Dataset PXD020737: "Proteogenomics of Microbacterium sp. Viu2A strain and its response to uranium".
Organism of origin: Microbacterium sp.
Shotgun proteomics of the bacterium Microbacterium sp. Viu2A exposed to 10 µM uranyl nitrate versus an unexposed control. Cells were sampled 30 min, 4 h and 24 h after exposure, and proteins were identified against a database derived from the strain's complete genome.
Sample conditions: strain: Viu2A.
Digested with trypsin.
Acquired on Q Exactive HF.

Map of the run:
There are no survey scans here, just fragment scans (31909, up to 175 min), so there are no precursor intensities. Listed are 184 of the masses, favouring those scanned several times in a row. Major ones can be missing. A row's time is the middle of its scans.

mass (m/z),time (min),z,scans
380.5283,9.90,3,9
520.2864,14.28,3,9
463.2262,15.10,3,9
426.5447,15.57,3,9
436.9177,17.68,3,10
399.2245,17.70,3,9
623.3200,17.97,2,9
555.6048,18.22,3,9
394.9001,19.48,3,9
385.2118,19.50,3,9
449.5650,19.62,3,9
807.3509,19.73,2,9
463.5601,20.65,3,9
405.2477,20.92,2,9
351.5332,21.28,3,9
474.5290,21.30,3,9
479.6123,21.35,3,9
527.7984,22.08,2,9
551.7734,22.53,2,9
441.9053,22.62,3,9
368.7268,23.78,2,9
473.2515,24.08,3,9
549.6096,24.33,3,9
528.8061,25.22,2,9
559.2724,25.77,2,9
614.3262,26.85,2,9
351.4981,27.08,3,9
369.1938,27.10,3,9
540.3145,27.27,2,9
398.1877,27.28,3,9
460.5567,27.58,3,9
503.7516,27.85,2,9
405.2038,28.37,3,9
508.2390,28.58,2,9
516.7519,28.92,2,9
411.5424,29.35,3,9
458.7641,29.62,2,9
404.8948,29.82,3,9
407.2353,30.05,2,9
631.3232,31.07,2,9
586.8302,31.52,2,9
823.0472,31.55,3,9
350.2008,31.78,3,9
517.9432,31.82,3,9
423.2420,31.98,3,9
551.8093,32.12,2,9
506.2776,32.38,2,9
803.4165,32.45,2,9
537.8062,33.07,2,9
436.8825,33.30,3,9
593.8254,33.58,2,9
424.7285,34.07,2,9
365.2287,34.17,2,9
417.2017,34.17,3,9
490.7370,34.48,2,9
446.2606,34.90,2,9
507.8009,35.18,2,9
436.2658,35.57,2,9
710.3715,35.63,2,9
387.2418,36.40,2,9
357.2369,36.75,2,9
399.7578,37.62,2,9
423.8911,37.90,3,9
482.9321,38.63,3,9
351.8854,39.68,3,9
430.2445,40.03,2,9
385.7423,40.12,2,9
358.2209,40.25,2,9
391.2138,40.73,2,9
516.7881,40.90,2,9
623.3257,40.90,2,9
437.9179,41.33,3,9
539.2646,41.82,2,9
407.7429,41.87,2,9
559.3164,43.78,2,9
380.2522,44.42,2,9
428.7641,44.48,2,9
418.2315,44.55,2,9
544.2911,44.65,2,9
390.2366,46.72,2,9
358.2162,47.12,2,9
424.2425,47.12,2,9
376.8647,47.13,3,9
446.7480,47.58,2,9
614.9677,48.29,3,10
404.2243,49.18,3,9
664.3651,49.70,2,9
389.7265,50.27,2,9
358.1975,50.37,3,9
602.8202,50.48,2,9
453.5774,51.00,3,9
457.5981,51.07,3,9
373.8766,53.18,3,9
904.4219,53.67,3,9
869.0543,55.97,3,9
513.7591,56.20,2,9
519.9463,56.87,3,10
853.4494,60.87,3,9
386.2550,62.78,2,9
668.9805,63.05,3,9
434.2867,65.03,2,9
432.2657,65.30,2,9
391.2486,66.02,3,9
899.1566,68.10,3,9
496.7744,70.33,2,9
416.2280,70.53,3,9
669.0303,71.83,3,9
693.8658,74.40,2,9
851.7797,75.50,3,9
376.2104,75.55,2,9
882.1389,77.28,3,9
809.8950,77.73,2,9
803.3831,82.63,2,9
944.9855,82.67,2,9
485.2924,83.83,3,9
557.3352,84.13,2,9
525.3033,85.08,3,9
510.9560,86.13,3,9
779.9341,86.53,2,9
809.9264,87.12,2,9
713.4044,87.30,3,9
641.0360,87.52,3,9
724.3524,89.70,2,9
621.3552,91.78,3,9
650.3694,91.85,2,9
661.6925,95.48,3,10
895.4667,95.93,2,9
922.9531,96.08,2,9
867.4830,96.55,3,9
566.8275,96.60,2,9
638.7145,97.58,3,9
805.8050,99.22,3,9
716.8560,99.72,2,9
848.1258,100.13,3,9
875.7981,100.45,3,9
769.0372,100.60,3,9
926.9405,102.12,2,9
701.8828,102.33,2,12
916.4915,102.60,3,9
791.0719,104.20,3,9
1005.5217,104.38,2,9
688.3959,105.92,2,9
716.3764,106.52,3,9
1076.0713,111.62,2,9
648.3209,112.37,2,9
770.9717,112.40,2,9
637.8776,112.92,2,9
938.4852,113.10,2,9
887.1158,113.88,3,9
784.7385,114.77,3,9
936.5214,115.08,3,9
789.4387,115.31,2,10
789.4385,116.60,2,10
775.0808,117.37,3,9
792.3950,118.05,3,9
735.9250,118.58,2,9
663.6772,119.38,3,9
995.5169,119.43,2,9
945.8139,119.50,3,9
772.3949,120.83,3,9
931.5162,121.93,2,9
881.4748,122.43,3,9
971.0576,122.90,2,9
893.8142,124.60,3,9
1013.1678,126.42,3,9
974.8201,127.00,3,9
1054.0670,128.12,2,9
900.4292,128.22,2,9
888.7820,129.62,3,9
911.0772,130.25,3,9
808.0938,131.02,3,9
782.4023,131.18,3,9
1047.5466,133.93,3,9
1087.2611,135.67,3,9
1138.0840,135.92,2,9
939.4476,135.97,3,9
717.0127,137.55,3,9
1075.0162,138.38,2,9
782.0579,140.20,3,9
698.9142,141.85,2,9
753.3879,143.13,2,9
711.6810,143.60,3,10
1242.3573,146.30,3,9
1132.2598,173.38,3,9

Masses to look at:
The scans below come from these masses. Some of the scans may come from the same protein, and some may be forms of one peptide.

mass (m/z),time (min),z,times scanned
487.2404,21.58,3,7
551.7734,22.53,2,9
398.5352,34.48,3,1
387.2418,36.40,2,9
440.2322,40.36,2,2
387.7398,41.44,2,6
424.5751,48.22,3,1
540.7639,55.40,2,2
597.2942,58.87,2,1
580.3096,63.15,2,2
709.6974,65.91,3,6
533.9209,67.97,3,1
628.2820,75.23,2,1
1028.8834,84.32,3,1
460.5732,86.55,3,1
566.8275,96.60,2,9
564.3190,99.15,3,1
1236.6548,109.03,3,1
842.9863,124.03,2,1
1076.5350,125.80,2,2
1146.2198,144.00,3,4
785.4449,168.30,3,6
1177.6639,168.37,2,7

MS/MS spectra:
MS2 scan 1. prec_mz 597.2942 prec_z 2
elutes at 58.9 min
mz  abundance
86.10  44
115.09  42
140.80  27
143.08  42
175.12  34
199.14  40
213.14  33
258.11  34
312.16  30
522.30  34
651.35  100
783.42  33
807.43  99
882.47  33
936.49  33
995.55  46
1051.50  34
Fragment ions:
175.12,y1 +R
522.30,y4 +TVF
651.35,y5 +E
807.43,y7 +GV
1051.50,y9 +DE
143.08,b2 +AA
258.11,b3 +D
115.09,a2
Likeliest peptide: AADEGVETVFR
Confidence in the match: secure, 99%

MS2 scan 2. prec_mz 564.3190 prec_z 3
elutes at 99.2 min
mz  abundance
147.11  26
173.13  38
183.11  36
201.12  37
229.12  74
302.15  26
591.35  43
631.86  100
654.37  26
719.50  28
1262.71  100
Fragment ions:
147.11,y1 +K
591.35,y5
1262.71,y11
631.86,y11^2
229.12,b2 +ID
201.12,a2
302.15,PGF internal
Likeliest peptide: IDTVPGFEKLPFSLK
Confidence in the match: probable, 90%

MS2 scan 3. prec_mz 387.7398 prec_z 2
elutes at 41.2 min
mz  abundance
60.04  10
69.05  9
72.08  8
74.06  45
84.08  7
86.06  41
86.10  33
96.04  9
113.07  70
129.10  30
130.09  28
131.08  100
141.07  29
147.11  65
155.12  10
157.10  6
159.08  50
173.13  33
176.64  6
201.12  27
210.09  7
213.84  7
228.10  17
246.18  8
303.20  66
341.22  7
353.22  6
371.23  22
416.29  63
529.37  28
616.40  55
Fragment ions:
147.11,y1 +K
246.18,y2 +V
303.20,y3 +G
416.29,y4 +L
529.37,y5 +L
616.40,y6 +S
159.08,b2 +GT
129.10,y1-H2O
130.09,y1-NH3
141.07,b2-H2O
228.10,b3-H2O
131.08,a2
157.10,GV internal
173.13,SL-CO internal
201.12,SL internal
371.23,SLLG internal
60.04,immonium S
72.08,immonium V
74.06,immonium T
84.08,immonium K-NH3
86.10,immonium L/I
Likeliest peptide: GTSLLGVK
Confidence in the match: secure, 99%

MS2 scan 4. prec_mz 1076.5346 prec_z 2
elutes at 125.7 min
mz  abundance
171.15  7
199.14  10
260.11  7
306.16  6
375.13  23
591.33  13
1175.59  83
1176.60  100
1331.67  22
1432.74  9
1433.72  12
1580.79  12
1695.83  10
Fragment ions:
306.16,y2 +MR
591.33,y5 +LAT
1175.59,y10
1331.67,y12 +GV
1432.74,y13 +T
199.14,b2 +VV
171.15,a2
260.11,MQ internal
375.13,MQD internal
1176.60,y10+i
Likeliest peptide: VVMQDFTGVPC[Carbamidomethyl]IVDLATMR
Confidence in the match: probable, 90%

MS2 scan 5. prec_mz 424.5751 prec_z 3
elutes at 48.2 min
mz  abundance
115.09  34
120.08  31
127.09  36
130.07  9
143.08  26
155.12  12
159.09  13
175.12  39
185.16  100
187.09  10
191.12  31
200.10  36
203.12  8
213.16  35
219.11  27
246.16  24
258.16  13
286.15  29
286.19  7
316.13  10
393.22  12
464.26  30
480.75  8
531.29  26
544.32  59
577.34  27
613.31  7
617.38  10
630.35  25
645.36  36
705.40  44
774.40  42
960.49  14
Fragment ions:
175.12,y1 +R
544.32,y5
645.36,y6 +T
774.40,y7 +E
960.49,y8 +W
480.75,y8^2
213.16,b2 +LV
286.19,y2-NH3
185.16,a2
258.16,VW-CO internal
286.15,VW internal
316.13,WE internal
159.09,immonium W
Likeliest peptide: LVVWETPSGKR
Confidence in the match: secure, 99%
Probable second peptide in the scan: AAGALAFAR/2 at m/z 424.24, with b2 143.08, b3 200.10, y2 246.16, y3 393.22, y4 464.26, y5 577.34

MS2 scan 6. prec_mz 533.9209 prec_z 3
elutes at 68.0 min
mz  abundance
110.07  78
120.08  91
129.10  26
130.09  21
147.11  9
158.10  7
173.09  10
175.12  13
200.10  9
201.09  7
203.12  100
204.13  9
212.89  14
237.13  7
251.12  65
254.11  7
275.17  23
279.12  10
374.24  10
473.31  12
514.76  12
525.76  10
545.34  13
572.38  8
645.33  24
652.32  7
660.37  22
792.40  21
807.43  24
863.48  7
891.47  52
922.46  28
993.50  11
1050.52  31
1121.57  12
Fragment ions:
175.12,y1 +R
545.34,y4 +ELK
660.37,y5 +D
807.43,y6 +F
922.46,y7 +D
993.50,y8 +A
1050.52,y9 +G
525.76,y9^2
1121.57,y10 +A
279.12,b2 +FM
652.32,y12-H2O^2
251.12,a2
173.09,EA-CO internal
200.10,AAG internal
201.09,EA internal
120.08,immonium F
Likeliest peptide: FMEAAGADFDELKR
Confidence in the match: secure, 99%
Probable second peptide in the scan: YIRPDFVHVVVAGK/3 at m/z 533.97, with y1 147.11, y2 204.13, y3 275.17, y5 473.31, b5 645.33, b6 792.40, b7 891.47

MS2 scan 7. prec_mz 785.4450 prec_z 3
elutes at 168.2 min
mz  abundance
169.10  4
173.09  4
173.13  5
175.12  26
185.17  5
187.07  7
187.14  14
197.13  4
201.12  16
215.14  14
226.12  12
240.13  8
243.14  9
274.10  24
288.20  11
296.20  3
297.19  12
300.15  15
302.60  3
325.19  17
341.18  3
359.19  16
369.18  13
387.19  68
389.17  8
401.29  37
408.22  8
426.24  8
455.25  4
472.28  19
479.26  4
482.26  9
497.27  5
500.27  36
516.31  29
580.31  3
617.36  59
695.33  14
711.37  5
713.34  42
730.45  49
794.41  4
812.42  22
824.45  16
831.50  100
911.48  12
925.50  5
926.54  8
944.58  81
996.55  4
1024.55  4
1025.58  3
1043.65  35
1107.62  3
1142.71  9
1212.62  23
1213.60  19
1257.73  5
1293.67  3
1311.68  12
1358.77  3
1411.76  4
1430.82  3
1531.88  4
Fragment ions:
175.12,y1 +R
288.20,y2 +L
401.29,y3 +L
516.31,y4 +D
617.36,y5 +T
730.45,y6 +I
831.50,y7 +T
944.58,y8 +L
1043.65,y9 +V
1142.71,y10 +V
1257.73,y11 +D
201.12,b2 +LS
387.19,b4 +GE
500.27,b5 +I
824.45,b9
925.50,b10 +T
996.55,b11 +A
1212.62,b13 +TD
1311.68,b14 +V
240.13,b3-H2O
369.18,b4-H2O
482.26,b5-H2O
1293.67,b14-H2O
173.13,a2
359.19,a4
472.28,a5
169.10,PA internal
173.09,TA internal
187.07,GE internal
187.14,LT-CO internal
197.13,LT-H2O internal
215.14,LT internal
226.12,PAG internal
243.14,EI internal
274.10,SGE internal
300.15,GEI internal
325.19,PAGV internal
389.17,TATD internal
426.24,PAGVT internal
497.27,PAGVTA internal
Likeliest peptide: LSGEIPAGVTATDVVLTITDLLR
Confidence in the match: secure, 99%

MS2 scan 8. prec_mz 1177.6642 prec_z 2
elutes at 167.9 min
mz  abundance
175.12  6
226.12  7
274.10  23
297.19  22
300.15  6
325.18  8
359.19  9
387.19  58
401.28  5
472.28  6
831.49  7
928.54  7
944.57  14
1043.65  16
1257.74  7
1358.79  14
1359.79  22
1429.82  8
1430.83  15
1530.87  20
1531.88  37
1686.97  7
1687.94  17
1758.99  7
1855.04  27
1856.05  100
The same neutral mass as scan 7, in a different charge state and at about the same time. Shared peaks include that scan's b4, y1, y3, y7, y8, y9 and y11.
Fragment ions:
175.12,y1 +R
401.28,y3 +LL
831.49,y7
944.57,y8 +L
1043.65,y9 +V
1257.74,y11 +DV
1358.79,y12 +T
1429.82,y13 +A
1530.87,y14 +T
1686.97,y16 +GV
1855.04,y18 +PA
387.19,b4
359.19,a4
226.12,PAG internal
274.10,SGE internal
300.15,GEI internal
1359.79,y12+i
Likeliest peptide: LSGEIPAGVTATDVVLTITDLLR
Confidence in the match: secure, 99%

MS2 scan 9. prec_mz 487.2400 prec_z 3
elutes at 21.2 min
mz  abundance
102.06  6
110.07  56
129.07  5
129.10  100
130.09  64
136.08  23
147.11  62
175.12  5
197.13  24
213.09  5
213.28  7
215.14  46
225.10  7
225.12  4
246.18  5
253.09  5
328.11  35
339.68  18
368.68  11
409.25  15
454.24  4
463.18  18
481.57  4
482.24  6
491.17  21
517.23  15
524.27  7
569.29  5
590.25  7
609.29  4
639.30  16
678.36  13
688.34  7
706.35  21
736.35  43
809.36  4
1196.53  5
Fragment ions:
147.11,y1 +K
246.18,y2 +V
409.25,y3 +Y
524.27,y4 +D
639.30,y5 +D
736.35,y6 +P
368.68,y6^2
609.29,y10^2
129.10,y1-H2O
130.09,y1-NH3
225.12,b2-H2O
569.29,b5-H2O
706.35,b6-H2O
517.23,b9-H2O^2
1196.53,b10-H2O
102.06,a1
215.14,a2
481.57,precursor-NH3^3
213.09,PD internal
225.10,SH internal
328.11,PDD internal
491.17,PDDY internal
590.25,PDDYV internal
110.07,immonium H
136.08,immonium Y
Likeliest peptide: EIKESHPDDYVK
Confidence in the match: secure, 99%

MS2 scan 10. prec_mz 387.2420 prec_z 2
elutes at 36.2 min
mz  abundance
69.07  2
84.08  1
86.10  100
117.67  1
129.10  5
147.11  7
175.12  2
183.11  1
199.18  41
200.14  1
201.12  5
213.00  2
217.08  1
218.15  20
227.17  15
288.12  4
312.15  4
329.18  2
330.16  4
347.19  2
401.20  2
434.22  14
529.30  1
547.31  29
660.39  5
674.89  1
Fragment ions:
147.11,y1 +K
218.15,y2 +A
347.19,y3 +E
434.22,y4 +S
547.31,y5 +L
660.39,y6 +L
227.17,b2 +IL
129.10,y1-H2O
200.14,y2-H2O
201.12,y2-NH3
329.18,y3-H2O
330.16,y3-NH3
529.30,y5-H2O
199.18,a2
217.08,SE internal
288.12,SEA internal
401.20,LSEA internal
84.08,immonium K-NH3
86.10,immonium L/I
Likeliest peptide: ILLSEAK
Confidence in the match: secure, 99%

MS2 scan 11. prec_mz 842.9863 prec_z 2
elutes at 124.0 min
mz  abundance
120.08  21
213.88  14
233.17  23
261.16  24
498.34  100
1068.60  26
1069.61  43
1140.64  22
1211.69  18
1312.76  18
Fragment ions:
498.34,y4
1068.60,y10
261.16,b2 +IF
233.17,a2
120.08,immonium F
Likeliest peptide: IFLTAAGDGLLDPILR
Confidence in the match: uncertain, 60%

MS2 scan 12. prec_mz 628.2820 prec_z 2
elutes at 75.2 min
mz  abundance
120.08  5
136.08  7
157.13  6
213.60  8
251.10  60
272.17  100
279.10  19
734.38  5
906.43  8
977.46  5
Fragment ions:
272.17,y2 +PR
734.38,y6
906.43,y8 +GD
977.46,y9 +A
279.10,b2 +DY
251.10,a2
120.08,immonium F
136.08,immonium Y
Likeliest peptide: DYAGDLSFDPR
Confidence in the match: probable, 90%

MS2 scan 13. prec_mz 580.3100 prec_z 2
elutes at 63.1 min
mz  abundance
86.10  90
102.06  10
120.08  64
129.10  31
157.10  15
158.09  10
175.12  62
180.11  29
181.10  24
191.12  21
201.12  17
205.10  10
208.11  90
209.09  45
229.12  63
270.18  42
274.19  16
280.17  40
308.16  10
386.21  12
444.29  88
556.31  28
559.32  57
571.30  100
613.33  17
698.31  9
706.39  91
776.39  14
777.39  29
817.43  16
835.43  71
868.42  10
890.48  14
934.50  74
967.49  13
Fragment ions:
175.12,y1 +R
274.19,y2 +V
444.29,y4 +AV
559.32,y5 +D
280.17,y5^2
706.39,y6 +F
835.43,y7 +E
934.50,y8 +V
158.09,y1-NH3
817.43,y7-H2O
208.11,b2-H2O
209.09,b2-NH3
308.16,b3-NH3
698.31,b6-H2O
868.42,b8-H2O
967.49,b9-H2O
571.30,precursor-H2O^2
201.12,VE-CO internal
229.12,VE internal
270.18,AVV internal
102.06,immonium E
120.08,immonium F
Likeliest peptide: QPVEFDAVVR
Confidence in the match: secure, 99%

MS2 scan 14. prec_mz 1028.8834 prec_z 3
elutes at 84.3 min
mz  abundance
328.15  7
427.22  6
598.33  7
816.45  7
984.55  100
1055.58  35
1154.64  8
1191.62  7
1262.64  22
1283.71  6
Fragment ions:
816.45,y8
984.55,y10 +PA
1055.58,y11 +A
1154.64,y12 +V
1283.71,y13 +E
598.33,b5
1191.62,b11
1262.64,b12 +A
328.15,PTE internal
427.22,PTEV internal
Likeliest peptide: ALRQEPPVANDAPTEVLEVAPAPTTVSVGR
Confidence in the match: probable, 90%

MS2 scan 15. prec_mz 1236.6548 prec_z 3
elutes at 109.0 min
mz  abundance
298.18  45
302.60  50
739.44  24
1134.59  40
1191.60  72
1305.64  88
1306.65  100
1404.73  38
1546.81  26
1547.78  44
Fragment ions:
1134.59,y10
1191.60,y11 +G
1305.64,y12 +N
1404.73,y13 +V
1546.81,y15 +AA
298.18,b3 +TPV
739.44,b8
1306.65,y12+i
Likeliest peptide: TPVVASALIGASRPEQLDENIAAVNGPAFTTEELAR
Confidence in the match: uncertain, 60%

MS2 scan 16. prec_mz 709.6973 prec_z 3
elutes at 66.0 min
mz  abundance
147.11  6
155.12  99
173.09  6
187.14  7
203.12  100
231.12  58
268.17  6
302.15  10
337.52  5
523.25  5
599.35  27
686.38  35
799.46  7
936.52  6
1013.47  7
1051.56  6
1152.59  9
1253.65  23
Fragment ions:
147.11,y1 +K
599.35,y6
686.38,y7 +S
799.46,y8 +I
936.52,y9 +H
1051.56,y10 +D
1152.59,y11 +T
1253.65,y12 +T
231.12,b2 +VM
302.15,b3 +A
203.12,a2
173.09,AT internal
Likeliest peptide: VMATLGDSVTTDHISPAGNIK
Confidence in the match: secure, 99%

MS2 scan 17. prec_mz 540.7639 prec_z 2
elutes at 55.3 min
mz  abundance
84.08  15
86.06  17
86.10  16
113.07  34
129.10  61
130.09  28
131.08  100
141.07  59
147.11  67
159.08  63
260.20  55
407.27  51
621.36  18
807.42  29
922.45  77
Fragment ions:
147.11,y1 +K
260.20,y2 +L
407.27,y3 +F
621.36,y5 +DV
807.42,y7 +GE
922.45,y8 +D
159.08,b2 +GT
129.10,y1-H2O
130.09,y1-NH3
141.07,b2-H2O
131.08,a2
84.08,immonium K-NH3
86.10,immonium L/I
Likeliest peptide: GTDGEDVFLK
Confidence in the match: secure, 99%

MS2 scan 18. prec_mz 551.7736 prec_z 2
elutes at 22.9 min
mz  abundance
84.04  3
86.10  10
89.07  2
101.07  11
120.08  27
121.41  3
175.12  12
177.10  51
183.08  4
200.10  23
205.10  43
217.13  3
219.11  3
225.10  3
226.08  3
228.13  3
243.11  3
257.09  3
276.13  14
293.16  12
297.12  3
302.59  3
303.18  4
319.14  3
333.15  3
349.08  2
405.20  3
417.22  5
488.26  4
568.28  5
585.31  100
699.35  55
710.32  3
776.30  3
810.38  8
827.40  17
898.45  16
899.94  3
Fragment ions:
175.12,y1 +R
303.18,y2 +Q
417.22,y3 +N
488.26,y4 +A
585.31,y5 +P
293.16,y5^2
699.35,y6 +N
827.40,y7 +Q
898.45,y8 +A
205.10,b2 +GF
276.13,b3 +A
568.28,y5-NH3
810.38,y7-NH3
177.10,a2
200.10,AQ internal
219.11,FA internal
243.11,QN internal
84.04,immonium Q-NH3
101.07,immonium Q
120.08,immonium F
Likeliest peptide: GFAQNPANQR
Confidence in the match: secure, 99%

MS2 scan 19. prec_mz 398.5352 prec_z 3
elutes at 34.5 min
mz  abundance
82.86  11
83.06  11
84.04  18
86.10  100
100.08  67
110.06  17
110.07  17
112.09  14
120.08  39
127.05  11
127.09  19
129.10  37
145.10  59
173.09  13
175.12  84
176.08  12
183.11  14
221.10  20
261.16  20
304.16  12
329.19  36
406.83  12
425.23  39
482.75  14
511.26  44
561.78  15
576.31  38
Fragment ions:
175.12,y1 +R
425.23,y6^2
482.75,y7^2 +D
511.26,y8^2 +G
561.78,y9^2 +T
173.09,b2 +AT
145.10,a2
261.16,FL internal
84.04,immonium E-H2O
86.10,immonium L/I
112.09,immonium R-NH3
120.08,immonium F
Likeliest peptide: ATGDEEFLRR
Confidence in the match: secure, 99%

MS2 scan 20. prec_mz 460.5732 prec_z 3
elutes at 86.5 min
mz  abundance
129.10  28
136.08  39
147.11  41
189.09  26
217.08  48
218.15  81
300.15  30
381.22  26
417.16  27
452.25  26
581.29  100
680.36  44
Fragment ions:
147.11,y1 +K
218.15,y2 +A
381.22,y3 +Y
452.25,y4 +A
581.29,y5 +E
680.36,y6 +V
217.08,b2 +SE
417.16,b4 +EA
129.10,y1-H2O
189.09,a2
300.15,EAV internal
136.08,immonium Y
Likeliest peptide: SEEAVALVEAYAK
Confidence in the match: secure, 99%

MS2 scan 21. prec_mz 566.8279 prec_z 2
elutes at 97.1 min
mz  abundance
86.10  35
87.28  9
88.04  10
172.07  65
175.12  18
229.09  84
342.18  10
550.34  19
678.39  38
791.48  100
Fragment ions:
175.12,y1 +R
550.34,y4 +YVL
678.39,y5 +Q
791.48,y6 +L
172.07,b2 +NG
229.09,b3 +G
342.18,b4 +I
86.10,immonium L/I
Likeliest peptide: NGGILQYVLR
Confidence in the match: secure, 99%

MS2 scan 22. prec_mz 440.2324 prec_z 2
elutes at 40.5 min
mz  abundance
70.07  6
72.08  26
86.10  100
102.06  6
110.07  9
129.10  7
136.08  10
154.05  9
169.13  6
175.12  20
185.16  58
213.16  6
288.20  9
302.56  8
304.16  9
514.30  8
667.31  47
Fragment ions:
175.12,y1 +R
304.16,y2 +E
667.31,y5 +SFE
213.16,b2 +IV
185.16,a2
72.08,immonium V
86.10,immonium L/I
102.06,immonium E
Likeliest peptide: IVSFEER
Confidence in the match: probable, 90%

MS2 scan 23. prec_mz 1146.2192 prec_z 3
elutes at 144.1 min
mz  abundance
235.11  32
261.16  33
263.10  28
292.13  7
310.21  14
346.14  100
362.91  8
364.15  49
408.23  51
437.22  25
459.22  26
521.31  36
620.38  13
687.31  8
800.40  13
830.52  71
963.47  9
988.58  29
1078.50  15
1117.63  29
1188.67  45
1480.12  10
Fragment ions:
261.16,y3 +GGK
408.23,y4 +F
521.31,y5 +I
620.38,y6 +V
830.52,y8 +PL
988.58,y10 +GT
1117.63,y11 +E
1188.67,y12 +A
263.10,b2 +DF
364.15,b3 +T
346.14,b3-H2O
459.22,b4-H2O
235.11,a2
310.21,PLV internal
437.22,PGGPQ internal
Likeliest peptide: DFTLPGGPQSYIYDASMNYQAEGTPLVIFGGK
Confidence in the match: probable, 90%

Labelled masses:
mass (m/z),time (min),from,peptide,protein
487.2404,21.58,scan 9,EIKESHPDDYVK,Kojibiose phosphorylase (A0A4Y4B456)
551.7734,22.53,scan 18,GFAQNPANQR,Phospho-2-dehydro-3-deoxyheptonate aldolase (A0A4Y4B7J5)
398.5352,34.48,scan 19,ATGDEEFLRR,Kojibiose phosphorylase (A0A4Y4B456)
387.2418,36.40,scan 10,ILLSEAK,Aconitate hydratase A (A0AAD3X587)
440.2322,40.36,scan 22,IVSFEER,Kojibiose phosphorylase (A0A4Y4B456)
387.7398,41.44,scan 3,GTSLLGVK,Aconitate hydratase A (A0AAD3X587)
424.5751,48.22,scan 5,LVVWETPSGKR,Kojibiose phosphorylase (A0A4Y4B456)
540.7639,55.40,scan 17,GTDGEDVFLK,Aconitate hydratase A (A0AAD3X587)
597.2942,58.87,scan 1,AADEGVETVFR,Kojibiose phosphorylase (A0A4Y4B456)
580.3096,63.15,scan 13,QPVEFDAVVR,Aconitate hydratase A (A0AAD3X587)
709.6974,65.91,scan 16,VMATLGDSVTTDHISPAGNIK,Aconitate hydratase A (A0AAD3X587)
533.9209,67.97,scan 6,FMEAAGADFDELKR,Phospho-2-dehydro-3-deoxyheptonate aldolase (A0A4Y4B7J5)
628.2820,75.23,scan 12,DYAGDLSFDPR,Kojibiose phosphorylase (A0A4Y4B456)
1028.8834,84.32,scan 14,ALRQEPPVANDAPTEVLEVAPAPTTVSVGR,FHA domain-containing protein (A0AAD3X291)
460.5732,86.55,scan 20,SEEAVALVEAYAK,Aconitate hydratase A (A0AAD3X587)
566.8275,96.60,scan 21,NGGILQYVLR,Aconitate hydratase A (A0AAD3X587)
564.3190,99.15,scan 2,IDTVPGFEKLPFSLK,Aconitate hydratase A (A0AAD3X587)
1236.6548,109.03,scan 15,TPVVASALIGASRPEQLDENIAAVNGPAFTTEELAR (uncertain),"mgrA, if the peptide is right"
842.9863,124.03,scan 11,IFLTAAGDGLLDPILR (uncertain),"Nucleotidyltransferase (A0ACD4B7N9), if the peptide is right"
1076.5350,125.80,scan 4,VVMQDFTGVPC[Carbamidomethyl]IVDLATMR,Aconitate hydratase A (A0AAD3X587)
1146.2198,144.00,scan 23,DFTLPGGPQSYIYDASMNYQAEGTPLVIFGGK,Aconitate hydratase A (A0AAD3X587)
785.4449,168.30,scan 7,LSGEIPAGVTATDVVLTITDLLR,Aconitate hydratase A (A0AAD3X587)
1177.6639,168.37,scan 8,LSGEIPAGVTATDVVLTITDLLR,Aconitate hydratase A (A0AAD3X587)

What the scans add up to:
- Scans 1, 5, 9, 12, 19 and 22: 6 peptides of Kojibiose phosphorylase (MLI01_04840, A0A4Y4B456, Microbacterium maritypicum). These scans cover residues 122-132, 140-146, 299-309, 454-463, 537-548 and 720-730 of its 834 residues.
- Scans 2, 3, 4, 7, 8, 10, 13, 16, 17, 20, 21 and 23: 11 peptides of Aconitate hydratase A (F6W70_08850, A0AAD3X587, Microbacterium maritypicum). These scans cover residues 25-39, 82-100, 250-272, 329-341, 380-386, 613-622, 702-722, 785-816, 830-837, 911-920 and 932-941 of its 944 residues.
- Scans 6 and 18: 2 peptides of Phospho-2-dehydro-3-deoxyheptonate aldolase (F6W70_10415, A0A4Y4B7J5, Microbacterium maritypicum). These scans cover residues 190-199 and 213-226 of its 446 residues.